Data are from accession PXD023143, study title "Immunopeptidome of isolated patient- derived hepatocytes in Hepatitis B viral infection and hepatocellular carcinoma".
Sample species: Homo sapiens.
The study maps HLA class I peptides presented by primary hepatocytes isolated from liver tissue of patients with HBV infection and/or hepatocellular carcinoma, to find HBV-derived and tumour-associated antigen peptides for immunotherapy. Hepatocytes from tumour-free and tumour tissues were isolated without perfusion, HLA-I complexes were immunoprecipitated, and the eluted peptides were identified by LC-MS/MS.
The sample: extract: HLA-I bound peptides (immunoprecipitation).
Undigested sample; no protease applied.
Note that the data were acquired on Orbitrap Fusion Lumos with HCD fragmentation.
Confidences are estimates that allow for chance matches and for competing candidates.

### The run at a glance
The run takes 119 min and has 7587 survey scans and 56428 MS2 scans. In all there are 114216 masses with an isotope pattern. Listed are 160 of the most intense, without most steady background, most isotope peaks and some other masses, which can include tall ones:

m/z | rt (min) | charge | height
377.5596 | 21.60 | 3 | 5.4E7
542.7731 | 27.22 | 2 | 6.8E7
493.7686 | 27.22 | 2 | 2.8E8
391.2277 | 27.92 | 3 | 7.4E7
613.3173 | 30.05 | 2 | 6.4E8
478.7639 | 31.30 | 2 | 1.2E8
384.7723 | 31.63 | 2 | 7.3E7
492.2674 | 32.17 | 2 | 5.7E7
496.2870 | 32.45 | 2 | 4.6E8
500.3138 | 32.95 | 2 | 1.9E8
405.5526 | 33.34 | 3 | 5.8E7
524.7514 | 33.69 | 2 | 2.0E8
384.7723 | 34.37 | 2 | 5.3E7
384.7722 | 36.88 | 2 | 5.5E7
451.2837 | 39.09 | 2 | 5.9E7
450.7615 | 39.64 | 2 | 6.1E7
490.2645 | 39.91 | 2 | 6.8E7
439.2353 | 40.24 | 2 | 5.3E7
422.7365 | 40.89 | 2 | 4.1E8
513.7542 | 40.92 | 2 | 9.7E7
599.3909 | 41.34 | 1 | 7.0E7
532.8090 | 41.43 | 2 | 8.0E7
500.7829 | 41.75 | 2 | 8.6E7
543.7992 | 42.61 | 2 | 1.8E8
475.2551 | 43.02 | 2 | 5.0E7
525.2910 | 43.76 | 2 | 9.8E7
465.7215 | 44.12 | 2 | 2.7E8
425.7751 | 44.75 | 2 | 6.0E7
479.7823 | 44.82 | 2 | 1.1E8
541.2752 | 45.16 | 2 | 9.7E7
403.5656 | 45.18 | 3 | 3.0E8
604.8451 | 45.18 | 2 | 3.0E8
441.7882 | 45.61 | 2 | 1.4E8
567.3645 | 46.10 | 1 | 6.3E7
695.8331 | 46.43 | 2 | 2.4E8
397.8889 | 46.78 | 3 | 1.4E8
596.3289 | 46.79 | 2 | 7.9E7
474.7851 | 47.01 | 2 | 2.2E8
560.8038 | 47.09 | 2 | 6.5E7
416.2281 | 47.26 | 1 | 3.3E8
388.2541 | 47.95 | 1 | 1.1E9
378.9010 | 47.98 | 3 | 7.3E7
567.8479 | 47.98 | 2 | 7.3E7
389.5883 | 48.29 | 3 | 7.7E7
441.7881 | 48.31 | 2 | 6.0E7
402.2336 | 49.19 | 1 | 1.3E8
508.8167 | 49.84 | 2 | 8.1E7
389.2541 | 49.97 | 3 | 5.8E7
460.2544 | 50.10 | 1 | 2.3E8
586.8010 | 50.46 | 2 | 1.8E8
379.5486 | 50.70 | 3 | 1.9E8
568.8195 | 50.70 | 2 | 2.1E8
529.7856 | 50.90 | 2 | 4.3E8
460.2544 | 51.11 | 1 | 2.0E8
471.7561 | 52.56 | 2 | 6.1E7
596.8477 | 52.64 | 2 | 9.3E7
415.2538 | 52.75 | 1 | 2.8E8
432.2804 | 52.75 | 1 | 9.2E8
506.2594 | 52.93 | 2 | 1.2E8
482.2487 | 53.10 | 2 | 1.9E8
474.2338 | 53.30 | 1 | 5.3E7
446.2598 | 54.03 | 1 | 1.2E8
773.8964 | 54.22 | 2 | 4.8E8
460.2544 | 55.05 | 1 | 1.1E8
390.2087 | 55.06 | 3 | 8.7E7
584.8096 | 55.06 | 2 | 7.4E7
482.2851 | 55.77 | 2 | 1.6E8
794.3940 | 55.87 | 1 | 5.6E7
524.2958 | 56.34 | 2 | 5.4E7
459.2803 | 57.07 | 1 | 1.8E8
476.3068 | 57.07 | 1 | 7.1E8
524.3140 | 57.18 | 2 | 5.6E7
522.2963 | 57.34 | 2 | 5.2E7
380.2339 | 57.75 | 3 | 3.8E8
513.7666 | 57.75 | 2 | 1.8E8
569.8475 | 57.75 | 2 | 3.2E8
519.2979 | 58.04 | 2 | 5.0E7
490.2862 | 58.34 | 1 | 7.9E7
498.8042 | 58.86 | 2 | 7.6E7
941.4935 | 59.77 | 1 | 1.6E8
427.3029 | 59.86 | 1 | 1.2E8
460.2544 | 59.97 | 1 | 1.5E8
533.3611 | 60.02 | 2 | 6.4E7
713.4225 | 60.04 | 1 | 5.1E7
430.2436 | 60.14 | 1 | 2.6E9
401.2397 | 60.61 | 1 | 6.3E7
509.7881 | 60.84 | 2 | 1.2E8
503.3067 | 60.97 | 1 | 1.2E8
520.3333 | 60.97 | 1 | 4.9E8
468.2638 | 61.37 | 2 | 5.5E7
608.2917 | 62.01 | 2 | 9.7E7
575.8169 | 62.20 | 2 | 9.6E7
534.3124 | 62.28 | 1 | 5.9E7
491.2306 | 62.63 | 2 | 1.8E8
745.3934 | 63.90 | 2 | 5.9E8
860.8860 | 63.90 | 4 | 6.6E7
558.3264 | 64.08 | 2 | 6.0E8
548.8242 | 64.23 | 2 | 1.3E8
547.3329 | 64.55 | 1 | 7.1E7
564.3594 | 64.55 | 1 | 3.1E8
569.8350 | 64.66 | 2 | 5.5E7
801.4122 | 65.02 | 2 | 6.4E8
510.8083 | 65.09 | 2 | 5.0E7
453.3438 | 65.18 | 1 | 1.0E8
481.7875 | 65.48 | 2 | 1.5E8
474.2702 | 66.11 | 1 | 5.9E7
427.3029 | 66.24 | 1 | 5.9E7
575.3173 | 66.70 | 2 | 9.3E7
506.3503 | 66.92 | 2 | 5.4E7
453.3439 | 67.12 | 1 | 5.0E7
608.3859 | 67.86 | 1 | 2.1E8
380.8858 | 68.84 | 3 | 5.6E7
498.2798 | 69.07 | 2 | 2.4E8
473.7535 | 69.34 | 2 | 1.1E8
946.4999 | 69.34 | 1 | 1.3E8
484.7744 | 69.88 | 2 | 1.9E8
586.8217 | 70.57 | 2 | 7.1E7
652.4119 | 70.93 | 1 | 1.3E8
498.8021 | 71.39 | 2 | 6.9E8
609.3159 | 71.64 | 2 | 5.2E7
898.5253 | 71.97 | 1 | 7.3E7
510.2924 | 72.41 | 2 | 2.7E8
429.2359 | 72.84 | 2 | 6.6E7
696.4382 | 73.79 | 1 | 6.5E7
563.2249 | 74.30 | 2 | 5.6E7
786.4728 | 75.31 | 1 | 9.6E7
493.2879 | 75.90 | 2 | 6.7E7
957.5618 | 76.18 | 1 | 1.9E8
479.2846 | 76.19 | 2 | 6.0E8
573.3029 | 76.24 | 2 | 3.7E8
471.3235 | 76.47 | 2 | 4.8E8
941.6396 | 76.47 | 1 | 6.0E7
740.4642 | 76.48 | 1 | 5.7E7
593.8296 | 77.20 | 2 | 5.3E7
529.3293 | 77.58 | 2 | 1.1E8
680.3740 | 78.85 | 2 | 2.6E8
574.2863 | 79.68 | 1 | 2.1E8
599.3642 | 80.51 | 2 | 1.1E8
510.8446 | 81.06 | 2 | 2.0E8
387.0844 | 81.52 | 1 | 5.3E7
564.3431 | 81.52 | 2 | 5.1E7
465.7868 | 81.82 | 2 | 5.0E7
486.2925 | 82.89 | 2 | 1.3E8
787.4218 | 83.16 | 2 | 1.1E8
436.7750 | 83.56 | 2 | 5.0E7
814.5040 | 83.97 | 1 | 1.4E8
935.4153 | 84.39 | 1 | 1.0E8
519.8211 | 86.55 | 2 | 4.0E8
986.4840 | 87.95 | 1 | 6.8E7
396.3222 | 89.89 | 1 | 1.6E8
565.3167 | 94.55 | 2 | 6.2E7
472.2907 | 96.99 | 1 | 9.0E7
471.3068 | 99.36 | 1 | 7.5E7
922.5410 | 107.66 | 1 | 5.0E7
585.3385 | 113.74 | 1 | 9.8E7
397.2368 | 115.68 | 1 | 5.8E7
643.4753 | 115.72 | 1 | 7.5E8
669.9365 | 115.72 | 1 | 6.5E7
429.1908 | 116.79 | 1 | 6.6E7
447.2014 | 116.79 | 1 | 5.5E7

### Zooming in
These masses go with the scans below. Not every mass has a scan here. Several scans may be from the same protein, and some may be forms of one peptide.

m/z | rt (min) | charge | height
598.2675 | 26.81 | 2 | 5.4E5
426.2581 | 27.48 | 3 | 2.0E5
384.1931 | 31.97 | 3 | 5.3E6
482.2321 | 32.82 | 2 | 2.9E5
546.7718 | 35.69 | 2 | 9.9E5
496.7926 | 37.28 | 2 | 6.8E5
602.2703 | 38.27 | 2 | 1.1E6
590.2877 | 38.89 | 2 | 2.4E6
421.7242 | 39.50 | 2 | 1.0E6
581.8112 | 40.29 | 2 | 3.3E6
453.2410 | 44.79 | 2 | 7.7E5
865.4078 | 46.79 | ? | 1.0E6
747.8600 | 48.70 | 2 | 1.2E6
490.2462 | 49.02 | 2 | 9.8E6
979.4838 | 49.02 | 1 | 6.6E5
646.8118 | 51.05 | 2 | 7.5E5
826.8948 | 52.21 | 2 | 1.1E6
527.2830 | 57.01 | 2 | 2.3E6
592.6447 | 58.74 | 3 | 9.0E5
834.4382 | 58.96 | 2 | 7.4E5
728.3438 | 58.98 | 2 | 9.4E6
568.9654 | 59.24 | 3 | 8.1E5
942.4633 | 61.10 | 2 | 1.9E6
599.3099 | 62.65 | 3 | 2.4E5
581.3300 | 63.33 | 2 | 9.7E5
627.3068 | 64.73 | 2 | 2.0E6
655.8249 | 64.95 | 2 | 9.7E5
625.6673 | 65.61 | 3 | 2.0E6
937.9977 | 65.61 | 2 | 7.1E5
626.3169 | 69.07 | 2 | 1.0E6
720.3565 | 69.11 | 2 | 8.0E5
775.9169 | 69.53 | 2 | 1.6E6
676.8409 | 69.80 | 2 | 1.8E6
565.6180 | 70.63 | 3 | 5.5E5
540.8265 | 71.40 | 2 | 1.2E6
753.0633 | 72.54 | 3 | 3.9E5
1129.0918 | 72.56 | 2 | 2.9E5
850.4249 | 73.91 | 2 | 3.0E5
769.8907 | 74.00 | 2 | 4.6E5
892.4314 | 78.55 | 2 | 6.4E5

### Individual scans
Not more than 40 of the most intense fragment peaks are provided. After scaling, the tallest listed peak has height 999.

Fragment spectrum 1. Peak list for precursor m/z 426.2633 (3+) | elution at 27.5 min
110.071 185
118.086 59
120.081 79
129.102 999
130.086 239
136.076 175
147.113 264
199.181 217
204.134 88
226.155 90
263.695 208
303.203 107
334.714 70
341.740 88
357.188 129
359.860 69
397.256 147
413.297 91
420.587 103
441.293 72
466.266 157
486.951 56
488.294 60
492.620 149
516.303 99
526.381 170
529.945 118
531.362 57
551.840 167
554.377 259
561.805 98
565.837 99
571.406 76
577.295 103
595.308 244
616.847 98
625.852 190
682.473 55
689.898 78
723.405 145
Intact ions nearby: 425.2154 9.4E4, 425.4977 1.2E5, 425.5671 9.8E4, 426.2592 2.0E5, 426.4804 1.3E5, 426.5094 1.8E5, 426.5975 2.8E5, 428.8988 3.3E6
Rank 1: KRGVLKEYGVK
Est. probability: 0.99
Alternatives: nothing close
Peak labels: 129.102 [y1-H2O+] | 130.086 [y1-NH3+] | 136.076 [imm Y] | 147.113 [y1+] | 303.203 [y3+] | 341.740 [b6++] | 397.256 [b7-H2O++] | 413.297 [a4+] | 420.587 [p-NH3+++] | 441.293 [b4+] | 466.266 [y4+] | 516.303 [b9++] | 526.381 [a5+] | 554.377 [b5+] | 565.837 [b10++] | 577.295 [y5-H2O+] | 595.308 [y5+] | 682.473 [b6+] | 723.405 [y6+]

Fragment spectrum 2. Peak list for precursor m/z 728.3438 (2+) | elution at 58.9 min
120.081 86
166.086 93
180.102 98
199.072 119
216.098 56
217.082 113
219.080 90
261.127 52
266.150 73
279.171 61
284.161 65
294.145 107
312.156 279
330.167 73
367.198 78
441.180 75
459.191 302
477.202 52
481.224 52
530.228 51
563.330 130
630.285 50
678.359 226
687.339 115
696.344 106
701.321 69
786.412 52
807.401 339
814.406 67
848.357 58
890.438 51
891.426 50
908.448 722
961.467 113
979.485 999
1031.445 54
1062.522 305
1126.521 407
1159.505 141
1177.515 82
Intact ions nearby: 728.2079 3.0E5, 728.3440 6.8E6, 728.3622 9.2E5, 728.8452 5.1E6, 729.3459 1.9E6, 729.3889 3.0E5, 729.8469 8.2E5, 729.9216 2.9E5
Rank 1: ESIM(+15.99)ATEDRQLF
Est. probability: 0.99
Alternatives: nothing close
Peak labels: 120.081 [imm F] | 166.086 [y1+] | 199.072 [b2-H2O+] | 217.082 [b2+] | 219.080 [M(+15.99)A internal] | 261.127 [IM(+15.99) internal] | 279.171 [y2+] | 312.156 [b3-H2O+] | 330.167 [b3+] | 459.191 [b4-H2O+] | 477.202 [b4+] | 530.228 [b5-H2O+] | 563.330 [y4+] | 678.359 [y5+] | 696.344 [p-CH4SO++] | 807.401 [y6+] | 890.438 [y7-H2O+] | 891.426 [y7-NH3+] | 908.448 [y7+] | 961.467 [y8-H2O+] | 979.485 [y8+] | 1031.445 [b9-H2O+] | 1062.522 [y9-CH4SO+] | 1126.521 [y9+] | 1159.505 [b10-H2O+] | 1177.515 [b10+]

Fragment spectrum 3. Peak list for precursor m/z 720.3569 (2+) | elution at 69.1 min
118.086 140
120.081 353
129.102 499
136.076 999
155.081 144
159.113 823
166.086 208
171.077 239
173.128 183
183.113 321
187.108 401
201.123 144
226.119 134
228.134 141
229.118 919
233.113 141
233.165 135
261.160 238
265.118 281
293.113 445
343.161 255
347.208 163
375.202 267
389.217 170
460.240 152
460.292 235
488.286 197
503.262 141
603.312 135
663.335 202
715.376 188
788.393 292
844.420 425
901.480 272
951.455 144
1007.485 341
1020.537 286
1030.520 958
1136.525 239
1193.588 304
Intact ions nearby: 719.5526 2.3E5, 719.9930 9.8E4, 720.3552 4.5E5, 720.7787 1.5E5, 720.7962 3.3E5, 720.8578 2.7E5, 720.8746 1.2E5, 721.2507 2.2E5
Rank 1: SVTGWKEIEYEV
Est. probability: 0.99
Alternatives: nothing close
Peak labels: 118.086 [y1+] | 136.076 [imm Y] | 159.113 [a2+] | 173.128 [VT-CO internal] | 183.113 [VT-H2O internal] | 187.108 [b2+] | 201.123 [VT internal] | 229.118 [y2-H2O+] | 265.118 [EY-CO internal] | 293.113 [EY internal] | 788.393 [b7+] | 901.480 [b8+] | 1030.520 [b9+] | 1193.588 [b10+]

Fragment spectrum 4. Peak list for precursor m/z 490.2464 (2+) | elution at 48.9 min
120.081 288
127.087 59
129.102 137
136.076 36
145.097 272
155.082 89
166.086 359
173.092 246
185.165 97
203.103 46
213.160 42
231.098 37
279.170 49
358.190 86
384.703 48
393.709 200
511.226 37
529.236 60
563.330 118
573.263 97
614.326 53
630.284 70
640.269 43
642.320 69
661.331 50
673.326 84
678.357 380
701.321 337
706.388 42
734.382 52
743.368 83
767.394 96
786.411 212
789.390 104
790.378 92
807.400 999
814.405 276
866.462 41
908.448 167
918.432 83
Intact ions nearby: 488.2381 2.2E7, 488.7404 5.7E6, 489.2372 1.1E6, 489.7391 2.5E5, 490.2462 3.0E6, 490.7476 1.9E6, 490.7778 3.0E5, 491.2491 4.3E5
Relative to scan 2, the neutral mass is about 476.19 Da lighter. The peaks in common include scan 2's y1+, y2+, y4+, y5+, y6+ and y7+. Shifted by that mass: that scan's b10+ to 701.321 (b6+ here).
Rank 1: ATEDRQLF
Est. probability: 0.99
Alternatives: nothing close
Peak labels: 120.081 [imm F] | 145.097 [a2+] | 155.082 [b2-H2O+] | 166.086 [y1+] | 173.092 [b2+] | 203.103 [TE-CO internal] | 231.098 [TE internal] | 279.170 [y2+] | 529.236 [EDRQ internal] | 563.330 [y4+] | 573.263 [b5+] | 661.331 [y5-NH3+] | 673.326 [a6+] | 678.357 [y5+] | 701.321 [b6+] | 786.411 [a7+] | 789.390 [y6-H2O+] | 790.378 [y6-NH3+] | 807.400 [y6+] | 814.405 [b7+] | 908.448 [y7+]

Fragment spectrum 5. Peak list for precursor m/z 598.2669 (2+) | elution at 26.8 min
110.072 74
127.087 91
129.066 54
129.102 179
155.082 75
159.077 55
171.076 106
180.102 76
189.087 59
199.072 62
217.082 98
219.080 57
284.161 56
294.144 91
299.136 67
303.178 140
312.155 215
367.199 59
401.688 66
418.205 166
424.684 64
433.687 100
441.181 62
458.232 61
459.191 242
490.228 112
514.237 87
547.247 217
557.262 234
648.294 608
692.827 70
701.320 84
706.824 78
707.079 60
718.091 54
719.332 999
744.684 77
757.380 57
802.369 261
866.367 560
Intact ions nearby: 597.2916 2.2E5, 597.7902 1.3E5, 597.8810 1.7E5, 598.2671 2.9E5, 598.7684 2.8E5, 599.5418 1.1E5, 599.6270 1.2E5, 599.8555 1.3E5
Relative to scan 2, the neutral mass is about 260.15 Da lighter. Recurring here: scan 2's b2+. Shifted by that mass: that scan's y4+ to 303.178 (y2+ here), y5+ to 418.205 (y3+ here), y6+ to 547.247 (y4+ here), y7+ to 648.294 (y5+ here), y8+ to 719.332 (y6+ here).
Rank 1: ESIM(+15.99)ATEDRQ
Est. probability: 0.99
Alternatives: nothing close
Peak labels: 129.066 [y1-H2O+] | 189.087 [a2+] | 199.072 [b2-H2O+] | 217.082 [b2+] | 219.080 [M(+15.99)A internal] | 303.178 [y2+] | 312.155 [b3-H2O+] | 401.688 [y7-CH4SO++] | 418.205 [y3+] | 424.684 [y7-H2O++] | 433.687 [y7++] | 458.232 [y8-CH4SO++] | 459.191 [b4-H2O+] | 490.228 [y8++] | 547.247 [y4+] | 648.294 [y5+] | 701.320 [y6-H2O+] | 719.332 [y6+] | 802.369 [y7-CH4SO+] | 866.367 [y7+]

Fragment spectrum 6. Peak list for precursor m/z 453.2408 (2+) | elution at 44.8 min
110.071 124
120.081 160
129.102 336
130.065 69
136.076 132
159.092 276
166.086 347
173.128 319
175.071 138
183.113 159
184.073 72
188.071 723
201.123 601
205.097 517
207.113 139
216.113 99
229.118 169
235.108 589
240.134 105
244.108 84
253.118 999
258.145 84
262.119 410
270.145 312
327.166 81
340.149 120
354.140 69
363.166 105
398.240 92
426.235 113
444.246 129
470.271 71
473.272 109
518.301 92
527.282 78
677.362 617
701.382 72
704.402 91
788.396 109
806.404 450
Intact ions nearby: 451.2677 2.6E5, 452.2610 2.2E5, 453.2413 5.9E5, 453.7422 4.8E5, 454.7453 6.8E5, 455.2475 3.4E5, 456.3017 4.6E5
Rank 1: VEKSVTGW
Est. probability: 0.99
Alternatives: nothing close
Peak labels: 159.092 [imm W] | 201.123 [a2+] | 205.097 [y1+] | 229.118 [b2+] | 240.134 [VTG-H2O internal] | 244.108 [y2-H2O+] | 258.145 [VTG internal] | 262.119 [y2+] | 363.166 [y3+] | 426.235 [b4-H2O+] | 444.246 [b4+] | 677.362 [y6+] | 701.382 [b7+] | 788.396 [y7-H2O+] | 806.404 [y7+]

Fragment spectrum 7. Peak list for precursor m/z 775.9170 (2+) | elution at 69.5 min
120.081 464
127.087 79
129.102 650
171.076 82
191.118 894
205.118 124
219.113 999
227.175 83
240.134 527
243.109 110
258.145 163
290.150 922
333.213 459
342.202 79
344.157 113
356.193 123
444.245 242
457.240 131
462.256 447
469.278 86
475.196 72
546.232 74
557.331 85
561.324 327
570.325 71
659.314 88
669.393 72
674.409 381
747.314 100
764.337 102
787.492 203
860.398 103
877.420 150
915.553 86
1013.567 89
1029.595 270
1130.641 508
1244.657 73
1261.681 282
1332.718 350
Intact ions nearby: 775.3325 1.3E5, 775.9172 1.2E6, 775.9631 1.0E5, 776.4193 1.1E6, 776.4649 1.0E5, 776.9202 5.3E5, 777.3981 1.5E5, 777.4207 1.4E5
Rank 1: AFAMTNQILVEKSV
Est. probability: 0.99
Alternatives: nothing close
Peak labels: 120.081 [imm F] | 191.118 [a2+] | 205.118 [y2+] | 219.113 [b2+] | 227.175 [IL internal] | 240.134 [EK-H2O internal] | 243.109 [NQ internal] | 258.145 [EK internal] | 290.150 [b3+] | 333.213 [y3+] | 342.202 [LVE internal] | 344.157 [TNQ internal] | 356.193 [NQI internal] | 444.245 [y4-H2O+] | 457.240 [TNQI internal] | 462.256 [y4+] | 469.278 [NQIL internal] | 475.196 [MTNQ internal] | 561.324 [y5+] | 674.409 [y6+] | 747.314 [b7-NH3+] | 764.337 [b7+] | 787.492 [y7+] | 860.398 [b8-NH3+] | 877.420 [b8+] | 915.553 [y8+] | 1029.595 [y9+] | 1130.641 [y10+] | 1244.657 [y11-NH3+] | 1261.681 [y11+] | 1332.718 [y12+]

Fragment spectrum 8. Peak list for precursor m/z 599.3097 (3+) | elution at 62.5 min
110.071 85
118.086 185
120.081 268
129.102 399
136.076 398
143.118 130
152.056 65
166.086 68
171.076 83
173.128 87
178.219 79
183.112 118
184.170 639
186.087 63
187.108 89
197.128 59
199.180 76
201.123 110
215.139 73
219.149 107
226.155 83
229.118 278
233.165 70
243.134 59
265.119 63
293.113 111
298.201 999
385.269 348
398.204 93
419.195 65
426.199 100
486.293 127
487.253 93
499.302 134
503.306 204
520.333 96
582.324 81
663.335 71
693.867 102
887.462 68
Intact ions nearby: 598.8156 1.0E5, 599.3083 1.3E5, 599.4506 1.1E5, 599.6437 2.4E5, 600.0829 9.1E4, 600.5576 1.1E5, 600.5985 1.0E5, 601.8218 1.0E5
Rank 1: VEKSVTGWKEIEYEV
Est. probability: 0.90
Alternatives: nothing close
Peak labels: 118.086 [y1+] | 136.076 [imm Y] | 201.123 [a2+] | 229.118 [b2+] | 693.867 [b12++] | 887.462 [b8+]

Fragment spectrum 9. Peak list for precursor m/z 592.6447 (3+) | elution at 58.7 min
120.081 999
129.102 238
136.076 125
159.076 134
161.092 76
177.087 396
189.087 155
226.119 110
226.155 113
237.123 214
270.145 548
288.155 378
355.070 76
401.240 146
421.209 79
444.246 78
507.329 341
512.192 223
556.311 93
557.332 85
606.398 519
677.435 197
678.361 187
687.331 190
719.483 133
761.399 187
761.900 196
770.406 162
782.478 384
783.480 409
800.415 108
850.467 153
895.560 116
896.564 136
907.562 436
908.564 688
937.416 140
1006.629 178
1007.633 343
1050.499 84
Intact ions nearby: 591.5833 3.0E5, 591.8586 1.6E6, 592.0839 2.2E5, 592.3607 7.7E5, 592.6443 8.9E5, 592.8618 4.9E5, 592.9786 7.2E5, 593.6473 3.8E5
Rank 1: SDKLNEINEKIAPSFA
Est. probability: 0.90
Alternatives: nothing close
Peak labels: 120.081 [imm F] | 237.123 [y2+] | 421.209 [y4+] | 444.246 [b4+] | 678.361 [b12++] | 687.331 [b6+] | 761.399 [b14-H2O++] | 761.900 [b14-H2O++ M+1] | 770.406 [b14++] | 800.415 [b7+]
Probable second peptide in the scan: TSVLPKPALVAS/2 at m/z 591.86, with 177.087 [y2+] | 189.087 [b2+] | 288.155 [b3+] | 401.240 [b4+] | 557.332 [y6+] | 782.478 [y8+] | 895.560 [y9+] | 907.562 [b9+] | 1006.629 [b10+]

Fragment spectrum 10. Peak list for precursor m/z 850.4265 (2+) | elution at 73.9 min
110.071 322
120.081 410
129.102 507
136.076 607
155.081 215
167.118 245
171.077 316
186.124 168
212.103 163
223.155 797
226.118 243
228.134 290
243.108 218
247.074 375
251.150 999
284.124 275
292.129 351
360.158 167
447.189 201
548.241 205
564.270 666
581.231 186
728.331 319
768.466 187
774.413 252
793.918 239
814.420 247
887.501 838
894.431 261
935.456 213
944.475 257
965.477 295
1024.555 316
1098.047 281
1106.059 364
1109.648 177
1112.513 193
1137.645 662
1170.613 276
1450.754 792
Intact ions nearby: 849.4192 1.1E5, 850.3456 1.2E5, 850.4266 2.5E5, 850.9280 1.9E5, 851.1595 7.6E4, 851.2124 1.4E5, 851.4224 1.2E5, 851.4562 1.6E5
Rank 1: MDLSTKAFAM(+15.99)TNQIL
Est. probability: 0.99
Alternatives: nothing close
Peak labels: 120.081 [imm F] | 247.074 [b2+] | 360.158 [b3+] | 447.189 [b4+] | 548.241 [b5+] | 728.331 [b13++] | 894.431 [b8+] | 935.456 [y8-H2O+] | 965.477 [b9+] | 1112.513 [b10+]
Probable second peptide in the scan: HLPTLDHPIIPADYV/2 at m/z 850.95, with 251.150 [b2+] | 564.270 [y5+] | 814.420 [b7+] | 1024.555 [b9+] | 1137.645 [b10+] | 1450.754 [y13+]

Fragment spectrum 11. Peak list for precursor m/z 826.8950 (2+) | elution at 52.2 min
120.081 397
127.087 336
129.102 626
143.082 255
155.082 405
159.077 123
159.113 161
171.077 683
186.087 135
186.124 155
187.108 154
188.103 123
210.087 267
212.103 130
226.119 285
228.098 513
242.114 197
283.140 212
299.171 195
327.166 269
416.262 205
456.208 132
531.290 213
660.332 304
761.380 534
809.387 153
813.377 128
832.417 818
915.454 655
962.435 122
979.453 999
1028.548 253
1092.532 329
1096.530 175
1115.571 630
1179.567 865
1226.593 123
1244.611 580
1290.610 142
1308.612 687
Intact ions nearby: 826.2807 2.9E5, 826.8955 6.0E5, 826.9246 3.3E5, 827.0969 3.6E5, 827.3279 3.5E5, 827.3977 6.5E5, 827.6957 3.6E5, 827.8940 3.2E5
Rank 1: GTSVESIM(+15.99)ATEDRQL
Est. probability: 0.99
Alternatives: nothing close
Peak labels: 159.077 [b2+] | 159.113 [SV-CO internal] | 187.108 [SV internal] | 228.098 [b3-H2O+] | 327.166 [b4-H2O+] | 416.262 [y3+] | 456.208 [b5-H2O+] | 531.290 [y4+] | 660.332 [y5+] | 761.380 [y6+] | 832.417 [y7+] | 915.454 [y8-CH4SO+] | 962.435 [y8-NH3+] | 979.453 [y8+] | 1092.532 [y9+] | 1115.571 [y10-CH4SO+] | 1179.567 [y10+] | 1244.611 [y11-CH4SO+] | 1290.610 [y11-H2O+] | 1308.612 [y11+]

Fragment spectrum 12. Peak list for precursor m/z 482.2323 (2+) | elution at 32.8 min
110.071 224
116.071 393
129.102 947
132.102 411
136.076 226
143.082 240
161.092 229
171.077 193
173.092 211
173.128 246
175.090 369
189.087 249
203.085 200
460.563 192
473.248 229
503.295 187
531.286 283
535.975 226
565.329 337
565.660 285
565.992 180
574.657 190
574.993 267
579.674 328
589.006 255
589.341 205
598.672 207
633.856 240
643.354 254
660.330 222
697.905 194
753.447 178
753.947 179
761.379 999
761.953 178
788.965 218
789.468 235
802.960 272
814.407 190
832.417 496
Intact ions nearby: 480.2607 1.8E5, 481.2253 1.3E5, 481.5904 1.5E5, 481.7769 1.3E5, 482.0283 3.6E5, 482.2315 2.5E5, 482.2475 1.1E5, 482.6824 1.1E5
Compared with scan 11, the neutral mass is about 689.33 Da lighter. The peaks in common include that scan's y4+, y5+, y6+ and y7+.
Rank 1: MATEDRQL
Est. probability: 0.99
Alternatives: nothing close
Peak labels: 132.102 [y1+] | 175.090 [a2+] | 203.085 [b2+] | 531.286 [y4+] | 660.330 [y5+] | 761.379 [y6+] | 814.407 [y7-H2O+] | 832.417 [y7+]

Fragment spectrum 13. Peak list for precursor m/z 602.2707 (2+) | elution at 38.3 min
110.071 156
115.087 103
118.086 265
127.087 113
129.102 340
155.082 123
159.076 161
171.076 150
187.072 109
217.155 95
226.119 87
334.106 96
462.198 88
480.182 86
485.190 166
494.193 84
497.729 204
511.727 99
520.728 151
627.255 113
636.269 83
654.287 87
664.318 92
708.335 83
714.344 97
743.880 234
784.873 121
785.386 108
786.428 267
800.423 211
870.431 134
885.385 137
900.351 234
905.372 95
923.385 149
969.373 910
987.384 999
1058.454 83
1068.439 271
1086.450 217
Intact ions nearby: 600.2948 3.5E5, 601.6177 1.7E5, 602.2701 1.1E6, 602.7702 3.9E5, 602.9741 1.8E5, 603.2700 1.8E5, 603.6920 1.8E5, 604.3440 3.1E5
Rank 1: DAM(+15.99)GVHTGDSVV
Est. probability: 0.99
Alternatives: nothing close
Peak labels: 110.071 [imm H] | 118.086 [y1+] | 159.076 [a2+] | 187.072 [b2+] | 217.155 [y2+] | 334.106 [b3+] | 485.190 [b10-H2O++] | 494.193 [b10++] | 627.255 [b6+] | 714.344 [y7+] | 870.431 [y9+] | 900.351 [b9+] | 923.385 [b10-CH4SO+] | 969.373 [b10-H2O+] | 987.384 [b10+] | 1058.454 [a11+] | 1068.439 [b11-H2O+] | 1086.450 [b11+]

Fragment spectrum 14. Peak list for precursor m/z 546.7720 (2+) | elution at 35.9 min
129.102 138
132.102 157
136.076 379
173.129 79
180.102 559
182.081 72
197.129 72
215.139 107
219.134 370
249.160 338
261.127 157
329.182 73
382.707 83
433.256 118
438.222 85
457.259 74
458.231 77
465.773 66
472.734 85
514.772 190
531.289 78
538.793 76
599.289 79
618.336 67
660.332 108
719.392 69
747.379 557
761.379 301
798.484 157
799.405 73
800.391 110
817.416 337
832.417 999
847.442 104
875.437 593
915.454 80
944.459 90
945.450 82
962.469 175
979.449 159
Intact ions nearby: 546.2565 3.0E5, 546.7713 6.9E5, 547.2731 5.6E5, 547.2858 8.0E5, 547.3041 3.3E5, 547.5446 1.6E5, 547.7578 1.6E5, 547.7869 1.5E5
Relative to scan 11, this peptide measures about 560.25 Da lighter. The peaks in common include scan 11's y4+, y5+, y6+, y7+ and y8+.
Rank 1: IM(+15.99)ATEDRQL
Est. probability: 0.99
Alternatives: nothing close
Peak labels: 132.102 [y1+] | 197.129 [b2-CH4SO+] | 261.127 [b2+] | 514.772 [p-CH4SO++] | 531.289 [y4+] | 660.332 [y5+] | 761.379 [y6+] | 832.417 [y7+] | 915.454 [y8-CH4SO+] | 979.449 [y8+]
Probable second peptide in the scan: YIRQGEQSL/2 at m/z 547.29, with 219.134 [y2+] | 433.256 [b3+] | 618.336 [b5+] | 747.379 [b6+] | 817.416 [y7+] | 875.437 [b7+] | 962.469 [b8+]

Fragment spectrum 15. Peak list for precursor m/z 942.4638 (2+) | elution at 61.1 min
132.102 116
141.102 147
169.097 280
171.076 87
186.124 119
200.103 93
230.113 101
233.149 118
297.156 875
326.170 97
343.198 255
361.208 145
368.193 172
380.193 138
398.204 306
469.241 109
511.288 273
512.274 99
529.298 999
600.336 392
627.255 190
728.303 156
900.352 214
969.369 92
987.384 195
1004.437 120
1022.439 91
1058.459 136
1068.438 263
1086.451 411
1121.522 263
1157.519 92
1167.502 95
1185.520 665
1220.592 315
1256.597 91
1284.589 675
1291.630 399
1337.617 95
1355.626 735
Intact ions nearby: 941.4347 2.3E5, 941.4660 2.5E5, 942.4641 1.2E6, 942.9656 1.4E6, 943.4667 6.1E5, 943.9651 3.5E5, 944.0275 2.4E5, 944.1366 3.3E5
Against scan 13, the neutral mass is about 680.39 Da heavier. Shared peaks include scan 13's b6+, b9+, b10+ and b11+.
Rank 1: DAM(+15.99)GVHTGDSVVVAPAQTL
Est. probability: 0.99
Alternatives: nothing close
Peak labels: 132.102 [y1+] | 141.102 [AP-CO internal] | 169.097 [AP internal] | 200.103 [AQ internal] | 230.113 [QT internal] | 233.149 [y2+] | 297.156 [PAQ internal] | 343.198 [y3-H2O+] | 361.208 [y3+] | 368.193 [APAQ internal] | 398.204 [PAQT internal] | 511.288 [y5-H2O+] | 512.274 [y5-NH3+] | 529.298 [y5+] | 600.336 [y6+] | 627.255 [b6+] | 728.303 [b7+] | 900.352 [b9+] | 969.369 [b10-H2O+] | 987.384 [b10+] | 1058.459 [a11+] | 1068.438 [b11-H2O+] | 1086.451 [b11+] | 1121.522 [b12-CH4SO+] | 1157.519 [a12+] | 1167.502 [b12-H2O+] | 1185.520 [b12+] | 1220.592 [b13-CH4SO+] | 1256.597 [a13+] | 1284.589 [b13+] | 1291.630 [b14-CH4SO+] | 1337.617 [b14-H2O+] | 1355.626 [b14+]

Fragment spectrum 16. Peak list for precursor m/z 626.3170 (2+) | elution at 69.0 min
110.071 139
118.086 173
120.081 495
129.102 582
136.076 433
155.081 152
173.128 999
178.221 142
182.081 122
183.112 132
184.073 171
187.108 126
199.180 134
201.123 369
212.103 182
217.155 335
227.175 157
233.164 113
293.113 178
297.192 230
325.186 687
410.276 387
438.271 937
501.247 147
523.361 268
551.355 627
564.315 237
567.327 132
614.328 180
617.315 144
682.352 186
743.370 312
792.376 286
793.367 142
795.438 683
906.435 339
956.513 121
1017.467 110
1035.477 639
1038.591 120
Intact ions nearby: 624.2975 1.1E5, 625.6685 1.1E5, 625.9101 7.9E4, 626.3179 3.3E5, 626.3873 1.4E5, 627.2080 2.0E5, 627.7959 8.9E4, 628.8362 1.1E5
Rank 1: GWKEIEYEVV
Est. probability: 0.99
Alternatives: nothing close
Peak labels: 118.086 [y1+] | 136.076 [imm Y] | 217.155 [y2+] | 501.247 [b4+] | 614.328 [b5+] | 617.315 [p-H2O++] | 743.370 [b6+] | 906.435 [b7+] | 1017.467 [b8-H2O+] | 1035.477 [b8+]

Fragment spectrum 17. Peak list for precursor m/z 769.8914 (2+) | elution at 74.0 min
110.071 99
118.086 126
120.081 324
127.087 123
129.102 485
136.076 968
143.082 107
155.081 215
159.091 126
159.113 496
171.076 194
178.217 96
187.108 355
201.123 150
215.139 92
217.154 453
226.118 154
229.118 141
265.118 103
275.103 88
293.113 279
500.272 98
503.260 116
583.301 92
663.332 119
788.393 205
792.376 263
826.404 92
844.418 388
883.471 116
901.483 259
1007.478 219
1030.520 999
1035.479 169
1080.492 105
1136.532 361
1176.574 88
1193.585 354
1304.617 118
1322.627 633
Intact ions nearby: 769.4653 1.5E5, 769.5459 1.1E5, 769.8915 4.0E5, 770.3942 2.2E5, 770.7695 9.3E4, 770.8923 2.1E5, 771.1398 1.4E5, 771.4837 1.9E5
Relative to scan 3, the neutral mass is about 99.07 Da heavier. Recurring here: scan 3's b2+, b7+, b8+, b9+, b10+ and y1+.
Rank 1: SVTGWKEIEYEVV
Est. probability: 0.99
Alternatives: nothing close
Peak labels: 118.086 [y1+] | 136.076 [imm Y] | 159.091 [imm W] | 159.113 [a2+] | 187.108 [b2+] | 201.123 [VT internal] | 217.154 [y2+] | 229.118 [EV internal] | 265.118 [EY-CO internal] | 275.103 [EY-H2O internal] | 293.113 [EY internal] | 500.272 [KEIE internal] | 788.393 [b7+] | 883.471 [b8-H2O+] | 901.483 [b8+] | 1030.520 [b9+] | 1193.585 [b10+] | 1304.617 [b11-H2O+] | 1322.627 [b11+]

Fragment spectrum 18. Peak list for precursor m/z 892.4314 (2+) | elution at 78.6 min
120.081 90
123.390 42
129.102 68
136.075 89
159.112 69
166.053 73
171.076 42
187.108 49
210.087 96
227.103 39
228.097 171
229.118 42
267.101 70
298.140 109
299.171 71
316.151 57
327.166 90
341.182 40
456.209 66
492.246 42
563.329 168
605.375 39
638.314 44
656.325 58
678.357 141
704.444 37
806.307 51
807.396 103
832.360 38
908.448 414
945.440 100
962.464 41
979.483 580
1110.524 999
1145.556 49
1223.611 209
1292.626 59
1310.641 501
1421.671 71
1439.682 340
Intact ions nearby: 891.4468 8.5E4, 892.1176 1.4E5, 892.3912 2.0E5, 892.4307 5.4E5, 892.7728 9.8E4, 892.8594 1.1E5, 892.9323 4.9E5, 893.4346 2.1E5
Against scan 4, this peptide measures about 804.37 Da heavier. The peaks in common include scan 4's y4+, y5+, y6+ and y7+.
Rank 1: GTSVESIMATEDRQLF
Est. probability: 0.99
Alternatives: nothing close
Peak labels: 120.081 [imm F] | 159.112 [SV-CO internal] | 187.108 [SV internal] | 228.097 [b3-H2O+] | 229.118 [VE internal] | 298.140 [SVE-H2O internal] | 316.151 [SVE internal] | 327.166 [b4-H2O+] | 456.209 [b5-H2O+] | 563.329 [y4+] | 656.325 [b7-H2O+] | 678.357 [y5+] | 807.396 [y6+] | 908.448 [y7+] | 962.464 [y8-NH3+] | 979.483 [y8+] | 1110.524 [y9+] | 1223.611 [y10+] | 1292.626 [y11-H2O+] | 1310.641 [y11+] | 1421.671 [y12-H2O+] | 1439.682 [y12+]

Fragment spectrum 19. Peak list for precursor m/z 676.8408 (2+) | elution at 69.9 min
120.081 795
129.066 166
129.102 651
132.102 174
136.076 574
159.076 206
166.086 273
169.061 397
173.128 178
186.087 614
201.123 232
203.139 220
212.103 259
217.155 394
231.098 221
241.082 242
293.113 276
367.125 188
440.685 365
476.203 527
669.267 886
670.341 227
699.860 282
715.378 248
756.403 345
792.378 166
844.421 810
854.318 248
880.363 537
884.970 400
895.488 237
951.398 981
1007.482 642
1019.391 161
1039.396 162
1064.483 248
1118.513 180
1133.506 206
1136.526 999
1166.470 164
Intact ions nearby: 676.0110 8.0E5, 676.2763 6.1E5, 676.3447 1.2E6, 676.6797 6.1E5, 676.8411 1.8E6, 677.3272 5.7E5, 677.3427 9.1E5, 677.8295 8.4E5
Compared with scan 16, this peptide measures about 101.05 Da heavier. The peaks in common include scan 16's y2+. Moved by the same mass: scan 16's b5+ to 715.378 (b6+ here), b6+ to 844.421 (b7+ here), b7+ to 1007.482 (b8+ here), b8+ to 1136.526 (b9+ here).
Rank 1: TGWKEIEYEVV
Est. probability: 0.99
Alternatives: nothing close
Peak labels: 136.076 [imm Y] | 159.076 [b2+] | 217.155 [y2+] | 715.378 [b6+] | 844.421 [b7+] | 1007.482 [b8+] | 1118.513 [b9-H2O+] | 1136.526 [b9+]
Probable second peptide in the scan: AHVDDMPNALSAL/2 at m/z 677.33, with 132.102 [y1+] | 203.139 [y2+] | 669.267 [b6+] | 880.363 [b8+] | 951.398 [b9+] | 1064.483 [b10+]

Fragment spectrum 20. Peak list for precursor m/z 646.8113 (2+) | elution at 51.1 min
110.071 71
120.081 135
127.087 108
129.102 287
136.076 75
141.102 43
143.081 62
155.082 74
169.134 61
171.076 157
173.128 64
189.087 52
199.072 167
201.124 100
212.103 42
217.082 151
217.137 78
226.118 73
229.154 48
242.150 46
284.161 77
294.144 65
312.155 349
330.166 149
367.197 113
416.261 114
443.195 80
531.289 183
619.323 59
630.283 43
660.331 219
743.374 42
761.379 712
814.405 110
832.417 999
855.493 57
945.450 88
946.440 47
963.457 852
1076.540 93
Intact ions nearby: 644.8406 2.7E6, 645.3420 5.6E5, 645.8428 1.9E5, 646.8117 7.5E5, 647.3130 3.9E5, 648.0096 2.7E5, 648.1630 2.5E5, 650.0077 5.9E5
Compared with scan 12, the neutral mass is about 329.16 Da heavier. Recurring here: scan 12's y4+, y5+, y6+ and y7+.
Rank 1: ESIMATEDRQL
Est. probability: 0.99
Alternatives: nothing close
Peak labels: 173.128 [SI-CO internal] | 189.087 [a2+] | 199.072 [b2-H2O+] | 201.124 [SI internal] | 217.082 [b2+] | 242.150 [y2-H2O+] | 312.155 [b3-H2O+] | 330.166 [b3+] | 416.261 [y3+] | 443.195 [b4-H2O+] | 531.289 [y4+] | 660.331 [y5+] | 743.374 [y6-H2O+] | 761.379 [y6+] | 814.405 [y7-H2O+] | 832.417 [y7+] | 945.450 [y8-H2O+] | 963.457 [y8+] | 1076.540 [y9+]

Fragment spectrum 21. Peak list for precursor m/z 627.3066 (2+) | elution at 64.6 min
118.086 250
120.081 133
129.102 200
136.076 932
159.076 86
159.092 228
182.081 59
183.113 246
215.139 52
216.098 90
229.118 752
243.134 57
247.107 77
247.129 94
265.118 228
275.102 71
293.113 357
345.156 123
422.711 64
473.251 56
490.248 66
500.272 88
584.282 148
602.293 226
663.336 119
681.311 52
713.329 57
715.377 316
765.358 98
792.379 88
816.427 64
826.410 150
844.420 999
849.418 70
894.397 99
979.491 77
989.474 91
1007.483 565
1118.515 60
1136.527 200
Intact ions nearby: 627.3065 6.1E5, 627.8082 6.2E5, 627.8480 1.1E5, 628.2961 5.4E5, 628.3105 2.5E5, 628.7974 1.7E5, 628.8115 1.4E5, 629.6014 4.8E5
Against scan 19, the neutral mass is about 99.07 Da lighter. The peaks in common include scan 19's b2+, b6+, b7+, b8+ and b9+. Moved by the same mass: that scan's y2+ to 118.086 (y1+ here).
Rank 1: TGWKEIEYEV
Est. probability: 0.99
Alternatives: nothing close
Peak labels: 118.086 [y1+] | 136.076 [imm Y] | 159.076 [b2+] | 159.092 [imm W] | 215.139 [EI-CO internal] | 229.118 [y2-H2O+] | 243.134 [EI internal] | 247.129 [y2+] | 265.118 [EY-CO internal] | 275.102 [EY-H2O internal] | 293.113 [EY internal] | 345.156 [b3+] | 422.711 [b7++] | 473.251 [b4+] | 500.272 [KEIE internal] | 584.282 [b5-H2O+] | 602.293 [b5+] | 715.377 [b6+] | 816.427 [a7+] | 826.410 [b7-H2O+] | 844.420 [b7+] | 979.491 [a8+] | 989.474 [b8-H2O+] | 1007.483 [b8+] | 1118.515 [b9-H2O+] | 1136.527 [b9+]

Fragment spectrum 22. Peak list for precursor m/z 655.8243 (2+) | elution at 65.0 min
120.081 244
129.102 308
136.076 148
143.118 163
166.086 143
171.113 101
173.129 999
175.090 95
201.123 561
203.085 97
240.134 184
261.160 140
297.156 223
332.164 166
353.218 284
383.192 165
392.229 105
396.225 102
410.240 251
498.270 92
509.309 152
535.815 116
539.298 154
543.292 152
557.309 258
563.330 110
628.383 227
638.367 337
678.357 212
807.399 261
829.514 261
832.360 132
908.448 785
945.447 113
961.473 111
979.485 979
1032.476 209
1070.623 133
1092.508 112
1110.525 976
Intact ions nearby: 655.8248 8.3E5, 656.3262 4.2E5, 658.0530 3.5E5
Against scan 4, this peptide measures about 331.16 Da heavier. The peaks in common include scan 4's y1+, y4+, y5+, y6+ and y7+. Moved by the same mass: scan 4's b6+ to 1032.476 (b9+ here).
Rank 1: SIMATEDRQLF
Est. probability: 0.99
Alternatives: nothing close
Peak labels: 120.081 [imm F] | 166.086 [y1+] | 173.129 [a2+] | 175.090 [MA-CO internal] | 201.123 [b2+] | 203.085 [MA internal] | 261.160 [y2-H2O+] | 332.164 [b3+] | 563.330 [y4+] | 678.357 [y5+] | 807.399 [y6+] | 908.448 [y7+] | 961.473 [y8-H2O+] | 979.485 [y8+] | 1032.476 [b9+] | 1092.508 [y9-H2O+] | 1110.525 [y9+]

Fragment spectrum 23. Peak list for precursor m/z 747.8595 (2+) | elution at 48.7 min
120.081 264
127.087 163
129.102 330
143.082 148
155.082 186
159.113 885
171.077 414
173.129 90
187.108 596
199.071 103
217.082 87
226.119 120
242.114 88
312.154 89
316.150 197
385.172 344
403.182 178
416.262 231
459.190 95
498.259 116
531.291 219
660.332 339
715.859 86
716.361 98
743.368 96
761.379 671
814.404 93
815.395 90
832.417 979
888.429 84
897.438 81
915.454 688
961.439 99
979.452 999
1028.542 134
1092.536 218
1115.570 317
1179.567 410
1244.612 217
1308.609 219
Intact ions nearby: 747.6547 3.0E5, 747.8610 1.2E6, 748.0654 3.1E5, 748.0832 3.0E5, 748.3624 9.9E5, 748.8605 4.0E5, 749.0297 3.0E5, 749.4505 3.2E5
Against scan 11, the neutral mass is about 158.07 Da lighter. The peaks in common include that scan's y4+, y5+, y6+, y7+, y8+, y9+, y10+ and y11+.
Rank 1: SVESIM(+15.99)ATEDRQL
Est. probability: 0.99
Alternatives: nothing close
Peak labels: 159.113 [a2+] | 187.108 [b2+] | 199.071 [ES-H2O internal] | 217.082 [ES internal] | 316.150 [b3+] | 385.172 [b4-H2O+] | 403.182 [b4+] | 416.262 [y3+] | 498.259 [b5-H2O+] | 531.291 [y4+] | 660.332 [y5+] | 715.859 [p-CH4SO++] | 716.361 [p-CH4SO++ M+1] | 743.368 [y6-H2O+] | 761.379 [y6+] | 814.404 [y7-H2O+] | 815.395 [y7-NH3+] | 832.417 [y7+] | 915.454 [y8-CH4SO+] | 961.439 [y8-H2O+] | 979.452 [y8+] | 1028.542 [y9-CH4SO+] | 1092.536 [y9+] | 1115.570 [y10-CH4SO+] | 1179.567 [y10+] | 1244.612 [y11-CH4SO+] | 1308.609 [y11+]

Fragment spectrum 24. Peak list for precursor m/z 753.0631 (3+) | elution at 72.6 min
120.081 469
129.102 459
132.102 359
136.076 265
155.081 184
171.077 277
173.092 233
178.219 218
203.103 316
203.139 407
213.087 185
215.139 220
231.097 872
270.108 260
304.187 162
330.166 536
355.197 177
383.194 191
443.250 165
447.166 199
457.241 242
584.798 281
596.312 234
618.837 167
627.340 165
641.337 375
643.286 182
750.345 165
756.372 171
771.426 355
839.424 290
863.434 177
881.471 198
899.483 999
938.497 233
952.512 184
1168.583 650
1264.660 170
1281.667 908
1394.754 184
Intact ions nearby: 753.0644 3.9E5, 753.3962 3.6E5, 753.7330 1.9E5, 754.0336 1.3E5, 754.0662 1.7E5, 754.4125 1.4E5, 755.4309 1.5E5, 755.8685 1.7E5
Rank 1: TEVIKAEQPDGLILGM(+15.99)GGQTAL
Est. probability: 0.99
Alternatives: nothing close
Peak labels: 132.102 [y1+] | 155.081 [TA-H2O internal] | 173.092 [TA internal] | 203.103 [a2+] | 203.139 [y2+] | 213.087 [b2-H2O+] | 231.097 [b2+] | 270.108 [PDG internal] | 304.187 [y3+] | 330.166 [b3+] | 383.194 [PDGL internal] | 443.250 [b4+] | 457.241 [KAEQ internal] | 584.798 [b11++] | 641.337 [b12++] | 750.345 [y8+] | 771.426 [b7+] | 863.434 [y9+] | 881.471 [b8-H2O+] | 899.483 [b8+] | 1168.583 [b11+] | 1281.667 [b12+] | 1394.754 [b13+]

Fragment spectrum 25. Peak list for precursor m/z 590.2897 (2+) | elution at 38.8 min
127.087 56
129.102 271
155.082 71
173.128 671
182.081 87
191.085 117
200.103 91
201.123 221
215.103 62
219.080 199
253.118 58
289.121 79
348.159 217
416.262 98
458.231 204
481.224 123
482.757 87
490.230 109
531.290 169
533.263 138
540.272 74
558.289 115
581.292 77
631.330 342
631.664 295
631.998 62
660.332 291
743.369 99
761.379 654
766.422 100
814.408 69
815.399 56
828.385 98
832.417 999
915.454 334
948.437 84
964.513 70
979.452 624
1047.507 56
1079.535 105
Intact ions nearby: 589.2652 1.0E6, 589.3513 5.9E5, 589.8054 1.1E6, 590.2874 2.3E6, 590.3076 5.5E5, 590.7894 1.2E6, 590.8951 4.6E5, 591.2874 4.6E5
Against scan 14, the neutral mass is about 87.04 Da heavier. Recurring here: scan 14's y4+, y5+, y6+, y7+ and y8+. Shifted by that mass: scan 14's b2+ to 348.159 (b3+ here).
Rank 1: SIM(+15.99)ATEDRQL
Est. probability: 0.99
Alternatives: nothing close
Peak labels: 173.128 [a2+] | 191.085 [M(+15.99)A-CO internal] | 201.123 [b2+] | 219.080 [M(+15.99)A internal] | 348.159 [b3+] | 416.262 [y3+] | 458.231 [y8-CH4SO++] | 481.224 [y8-H2O++] | 490.230 [y8++] | 531.290 [y4+] | 558.289 [p-CH4SO++] | 660.332 [y5+] | 743.369 [y6-H2O+] | 761.379 [y6+] | 814.408 [y7-H2O+] | 832.417 [y7+] | 915.454 [y8-CH4SO+] | 979.452 [y8+]

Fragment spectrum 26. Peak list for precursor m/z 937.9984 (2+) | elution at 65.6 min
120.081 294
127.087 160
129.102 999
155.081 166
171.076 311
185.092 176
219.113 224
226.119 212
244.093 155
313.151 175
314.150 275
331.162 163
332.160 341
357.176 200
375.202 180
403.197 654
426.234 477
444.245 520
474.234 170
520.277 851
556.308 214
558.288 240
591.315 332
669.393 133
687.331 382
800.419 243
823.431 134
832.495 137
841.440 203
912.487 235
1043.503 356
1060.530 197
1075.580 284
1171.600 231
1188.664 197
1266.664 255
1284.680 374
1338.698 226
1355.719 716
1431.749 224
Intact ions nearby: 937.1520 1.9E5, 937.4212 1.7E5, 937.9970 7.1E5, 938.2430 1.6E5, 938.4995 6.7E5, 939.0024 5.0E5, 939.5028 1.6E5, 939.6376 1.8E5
Against scan 9, the neutral mass is about 99.07 Da heavier. The peaks in common include that scan's b4+, b6+ and b7+. Moved by the same mass: that scan's y4+ to 520.277 (y5+ here).
Rank 1: SDKLNEINEKIAPSFAV
Est. probability: 0.99
Alternatives: nothing close
Peak labels: 120.081 [imm F] | 185.092 [PS internal] | 219.113 [FA internal] | 244.093 [NE internal] | 313.151 [b3-H2O+] | 314.150 [PSF-H2O internal] | 331.162 [b3+] | 332.160 [PSF internal] | 357.176 [LNE internal] | 403.197 [APSF internal] | 426.234 [b4-H2O+] | 444.245 [b4+] | 520.277 [y5+] | 558.288 [b5+] | 591.315 [y6+] | 687.331 [b6+] | 800.419 [b7+] | 832.495 [y8+] | 1043.503 [b9+] | 1075.580 [y10+] | 1171.600 [b10+] | 1188.664 [y11+] | 1266.664 [b11-H2O+] | 1284.680 [b11+] | 1338.698 [b12-NH3+] | 1355.719 [b12+] | 1431.749 [y13+]

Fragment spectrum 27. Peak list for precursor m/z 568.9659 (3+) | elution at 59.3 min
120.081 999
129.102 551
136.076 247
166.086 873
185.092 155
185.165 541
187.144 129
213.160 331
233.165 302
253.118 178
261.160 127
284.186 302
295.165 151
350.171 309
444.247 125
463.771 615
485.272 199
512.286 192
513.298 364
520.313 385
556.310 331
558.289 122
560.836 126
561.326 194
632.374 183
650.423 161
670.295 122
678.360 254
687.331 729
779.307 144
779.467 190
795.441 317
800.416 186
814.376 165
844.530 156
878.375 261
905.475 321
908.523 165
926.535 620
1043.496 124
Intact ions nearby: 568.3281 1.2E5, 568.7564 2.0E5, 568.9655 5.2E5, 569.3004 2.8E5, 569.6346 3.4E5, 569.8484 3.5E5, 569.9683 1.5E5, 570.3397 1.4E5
Compared with scan 9, the neutral mass is about 71.04 Da lighter. The peaks in common include that scan's b4+, b6+, b7+ and b12++. Moved by the same mass: scan 9's y2+ to 166.086 (y1+ here), y4+ to 350.171 (y3+ here).
Rank 1: SDKLNEINEKIAPSF
Est. probability: 0.99
Alternatives: nothing close
Peak labels: 120.081 [imm F] | 166.086 [y1+] | 253.118 [y2+] | 350.171 [y3+] | 444.247 [b4+] | 485.272 [KLNE internal] | 558.289 [b5+] | 678.360 [b12++] | 687.331 [b6+] | 800.416 [b7+] | 905.475 [y8+] | 1043.496 [b9+]

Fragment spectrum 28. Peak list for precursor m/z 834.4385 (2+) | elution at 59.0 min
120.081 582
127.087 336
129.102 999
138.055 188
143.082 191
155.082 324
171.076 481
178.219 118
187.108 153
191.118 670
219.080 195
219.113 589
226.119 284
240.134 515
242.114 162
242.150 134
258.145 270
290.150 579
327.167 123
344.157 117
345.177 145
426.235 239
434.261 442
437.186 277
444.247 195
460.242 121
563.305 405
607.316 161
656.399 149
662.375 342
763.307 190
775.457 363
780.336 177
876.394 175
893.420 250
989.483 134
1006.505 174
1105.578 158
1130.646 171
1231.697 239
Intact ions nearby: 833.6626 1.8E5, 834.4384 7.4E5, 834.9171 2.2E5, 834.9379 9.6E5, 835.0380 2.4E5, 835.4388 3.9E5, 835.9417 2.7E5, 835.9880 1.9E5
Rank 1: AFAM(+15.99)TNQILVEKSVT
Est. probability: 0.99
Alternatives: nothing close
Peak labels: 120.081 [imm F] | 187.108 [SV internal] | 191.118 [a2+] | 219.080 [AM(+15.99) internal] | 219.113 [b2+] | 240.134 [EK-H2O internal] | 242.150 [QI internal] | 258.145 [EK internal] | 290.150 [b3+] | 327.167 [EKS-H2O internal] | 344.157 [TNQ internal] | 345.177 [EKS internal] | 434.261 [y4+] | 437.186 [b4+] | 444.247 [VEKS internal] | 563.305 [y5+] | 662.375 [y6+] | 763.307 [b7-NH3+] | 775.457 [y7+] | 780.336 [b7+] | 876.394 [b8-NH3+] | 893.420 [b8+] | 989.483 [b9-NH3+] | 1006.505 [b9+] | 1105.578 [b10+] | 1130.646 [y10+] | 1231.697 [y11+]

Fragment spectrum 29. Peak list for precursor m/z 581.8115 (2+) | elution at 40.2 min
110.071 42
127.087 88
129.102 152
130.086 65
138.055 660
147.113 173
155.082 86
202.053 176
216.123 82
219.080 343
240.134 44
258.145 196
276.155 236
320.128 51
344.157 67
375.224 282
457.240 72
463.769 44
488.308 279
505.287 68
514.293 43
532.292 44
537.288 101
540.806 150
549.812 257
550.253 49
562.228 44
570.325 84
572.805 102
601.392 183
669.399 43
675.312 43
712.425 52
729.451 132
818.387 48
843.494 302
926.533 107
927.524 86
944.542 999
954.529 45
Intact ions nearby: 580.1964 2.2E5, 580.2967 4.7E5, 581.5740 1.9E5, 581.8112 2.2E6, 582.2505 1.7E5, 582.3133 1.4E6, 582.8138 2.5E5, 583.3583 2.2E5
Rank 1: AM(+15.99)TNQILVEK
Est. probability: 0.99
Alternatives: nothing close
Peak labels: 129.102 [y1-H2O+] | 130.086 [y1-NH3+] | 147.113 [y1+] | 155.082 [b2-CH4SO+] | 219.080 [b2+] | 258.145 [y2-H2O+] | 276.155 [y2+] | 320.128 [b3+] | 344.157 [TNQ internal] | 375.224 [y3+] | 457.240 [TNQI internal] | 463.769 [y8-H2O++] | 488.308 [y4+] | 537.288 [y9-H2O++] | 549.812 [p-CH4SO++] | 562.228 [b5+] | 572.805 [p-H2O++] | 601.392 [y5+] | 675.312 [b6+] | 712.425 [y6-NH3+] | 729.451 [y6+] | 843.494 [y7+] | 926.533 [y8-H2O+] | 944.542 [y8+]

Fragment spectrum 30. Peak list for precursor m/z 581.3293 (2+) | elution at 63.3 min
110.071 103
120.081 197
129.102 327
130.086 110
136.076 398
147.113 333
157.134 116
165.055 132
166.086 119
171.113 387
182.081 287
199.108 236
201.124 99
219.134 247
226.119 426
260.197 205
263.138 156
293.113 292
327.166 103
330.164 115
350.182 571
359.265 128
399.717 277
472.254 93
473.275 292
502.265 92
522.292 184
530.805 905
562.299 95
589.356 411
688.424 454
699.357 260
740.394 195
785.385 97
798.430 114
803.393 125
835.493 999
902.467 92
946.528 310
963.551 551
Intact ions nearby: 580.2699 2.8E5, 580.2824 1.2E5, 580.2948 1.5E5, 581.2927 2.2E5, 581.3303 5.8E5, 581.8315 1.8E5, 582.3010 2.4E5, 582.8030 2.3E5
Rank 1: TPQFVTEVIK
Est. probability: 0.99
Alternatives: nothing close
Peak labels: 120.081 [imm F] | 129.102 [y1-H2O+] | 130.086 [y1-NH3+] | 147.113 [y1+] | 171.113 [a2+] | 199.108 [b2+] | 201.124 [VT internal] | 226.119 [PQ internal] | 260.197 [y2+] | 327.166 [b3+] | 330.164 [VTE internal] | 359.265 [y3+] | 472.254 [PQFV internal] | 473.275 [y8-H2O++] | 522.292 [y9-NH3++] | 530.805 [y9++] | 589.356 [y5+] | 688.424 [y6+] | 785.385 [b7-H2O+] | 803.393 [b7+] | 835.493 [y7+] | 902.467 [b8+] | 946.528 [y8-NH3+] | 963.551 [y8+]

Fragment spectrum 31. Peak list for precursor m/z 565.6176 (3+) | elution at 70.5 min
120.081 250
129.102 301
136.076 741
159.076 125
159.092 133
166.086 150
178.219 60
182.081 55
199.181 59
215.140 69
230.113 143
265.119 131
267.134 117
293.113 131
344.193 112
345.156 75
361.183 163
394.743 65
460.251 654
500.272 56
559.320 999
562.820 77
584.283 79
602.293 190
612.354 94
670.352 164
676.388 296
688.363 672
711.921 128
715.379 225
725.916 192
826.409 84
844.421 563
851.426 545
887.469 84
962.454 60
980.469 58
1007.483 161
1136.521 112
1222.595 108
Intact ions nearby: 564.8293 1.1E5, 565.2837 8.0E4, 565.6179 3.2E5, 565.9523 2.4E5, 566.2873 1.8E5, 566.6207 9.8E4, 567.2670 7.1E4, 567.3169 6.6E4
Compared with scan 19, this peptide measures about 342.16 Da heavier. Shared peaks include scan 19's b2+, b6+, b7+, b8+ and b9+. Shifted by that mass: scan 19's y2+ to 559.320 (y5+ here).
Rank 1: TGWKEIEYEVVRDA
Est. probability: 0.99
Alternatives: nothing close
Peak labels: 136.076 [imm Y] | 159.076 [b2+] | 159.092 [imm W] | 265.119 [EY-CO internal] | 293.113 [EY internal] | 345.156 [b3+] | 361.183 [y3+] | 460.251 [y4+] | 500.272 [KEIE internal] | 559.320 [y5+] | 584.283 [b5-H2O+] | 602.293 [b5+] | 670.352 [y6-H2O+] | 688.363 [y6+] | 715.379 [b6+] | 826.409 [b7-H2O+] | 844.421 [b7+] | 851.426 [y7+] | 962.454 [y8-H2O+] | 980.469 [y8+] | 1007.483 [b8+] | 1136.521 [b9+] | 1222.595 [y10+]

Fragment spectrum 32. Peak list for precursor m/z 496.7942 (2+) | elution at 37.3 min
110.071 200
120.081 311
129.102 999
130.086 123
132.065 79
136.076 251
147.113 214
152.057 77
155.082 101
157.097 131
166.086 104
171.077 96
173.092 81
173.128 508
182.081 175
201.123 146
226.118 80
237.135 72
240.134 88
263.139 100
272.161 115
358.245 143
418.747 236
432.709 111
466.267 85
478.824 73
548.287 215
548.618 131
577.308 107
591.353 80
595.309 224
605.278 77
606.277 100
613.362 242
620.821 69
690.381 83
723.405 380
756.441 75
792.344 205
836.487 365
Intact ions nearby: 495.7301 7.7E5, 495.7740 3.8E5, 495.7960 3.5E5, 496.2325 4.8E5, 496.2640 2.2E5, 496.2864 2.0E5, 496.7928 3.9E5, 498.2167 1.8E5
Compared with scan 1, this peptide measures about 284.19 Da lighter. Shared peaks include that scan's y1+, y4+, y5+ and y6+. Moved by the same mass: scan 1's b4+ to 157.097 (b2+ here).
Rank 1: GVLKEYGVK
Est. probability: 0.99
Alternatives: nothing close
Peak labels: 129.102 [a2+] | 130.086 [y1-NH3+] | 136.076 [imm Y] | 147.113 [y1+] | 157.097 [b2+] | 418.747 [y7++] | 466.267 [y4+] | 595.309 [y5+] | 690.381 [b6+] | 723.405 [y6+] | 836.487 [y7+]

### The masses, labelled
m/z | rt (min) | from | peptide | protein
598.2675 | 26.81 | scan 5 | ESIM(+15.99)ATEDRQ | CPS1
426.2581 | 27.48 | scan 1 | KRGVLKEYGVK | CPS1
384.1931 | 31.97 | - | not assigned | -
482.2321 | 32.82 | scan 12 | MATEDRQL | CPS1
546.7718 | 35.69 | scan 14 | IM(+15.99)ATEDRQL | CPS1
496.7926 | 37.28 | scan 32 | GVLKEYGVK | CPS1
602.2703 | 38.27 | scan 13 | DAM(+15.99)GVHTGDSVV | CPS1
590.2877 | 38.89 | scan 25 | SIM(+15.99)ATEDRQL | CPS1
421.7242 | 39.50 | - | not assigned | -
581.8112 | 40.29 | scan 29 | AM(+15.99)TNQILVEK | CPS1
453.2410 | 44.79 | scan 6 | VEKSVTGW | CPS1
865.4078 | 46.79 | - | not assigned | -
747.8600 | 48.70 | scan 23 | SVESIM(+15.99)ATEDRQL | CPS1
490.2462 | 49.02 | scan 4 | ATEDRQLF | CPS1
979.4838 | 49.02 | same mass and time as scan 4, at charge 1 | ATEDRQLF | CPS1
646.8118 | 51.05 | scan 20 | ESIMATEDRQL | CPS1
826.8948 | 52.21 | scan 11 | GTSVESIM(+15.99)ATEDRQL | CPS1
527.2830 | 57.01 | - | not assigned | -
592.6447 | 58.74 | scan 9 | SDKLNEINEKIAPSFA | CPS1
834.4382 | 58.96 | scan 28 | AFAM(+15.99)TNQILVEKSVT | CPS1
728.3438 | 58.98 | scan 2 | ESIM(+15.99)ATEDRQLF | CPS1
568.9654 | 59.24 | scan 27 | SDKLNEINEKIAPSF | CPS1
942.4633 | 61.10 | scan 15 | DAM(+15.99)GVHTGDSVVVAPAQTL | CPS1
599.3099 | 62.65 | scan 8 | VEKSVTGWKEIEYEV | CPS1
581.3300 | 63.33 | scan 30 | TPQFVTEVIK | CPS1
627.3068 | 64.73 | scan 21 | TGWKEIEYEV | CPS1
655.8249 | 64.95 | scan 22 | SIMATEDRQLF | CPS1
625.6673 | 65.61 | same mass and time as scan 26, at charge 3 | SDKLNEINEKIAPSFAV | CPS1
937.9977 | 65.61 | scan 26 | SDKLNEINEKIAPSFAV | CPS1
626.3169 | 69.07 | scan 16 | GWKEIEYEVV | CPS1 (or a close relative)
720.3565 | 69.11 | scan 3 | SVTGWKEIEYEV | CPS1
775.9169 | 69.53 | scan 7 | AFAMTNQILVEKSV | CPS1
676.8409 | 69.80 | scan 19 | TGWKEIEYEVV | CPS1
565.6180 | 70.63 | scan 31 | TGWKEIEYEVVRDA | CPS1
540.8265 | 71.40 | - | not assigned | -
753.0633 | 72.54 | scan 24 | TEVIKAEQPDGLILGM(+15.99)GGQTAL | CPS1
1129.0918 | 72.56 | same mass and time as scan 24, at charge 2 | TEVIKAEQPDGLILGM(+15.99)GGQTAL | CPS1
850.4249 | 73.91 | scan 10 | MDLSTKAFAM(+15.99)TNQIL | CPS1
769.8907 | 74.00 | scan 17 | SVTGWKEIEYEVV | CPS1
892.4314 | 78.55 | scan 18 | GTSVESIMATEDRQLF | CPS1

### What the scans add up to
- Scans 1, 2, 3, 4, 5, 6, 7, 8, 9, 10, 11, 12, 13, 14, 15, 16, 17, 18, 19, 20, 21, 22, 23, 24, 25, 26, 27, 28, 29, 30, 31 and 32: 32 peptides of Carbamoyl-phosphate synthase [ammonia], mitochondrial (CPS1, P31327). These scans cover residues 488-514, 522-532, 535-567, 607-640 and 654-672 of its 1500 residues. 1 of the peptides could also come from a close relative.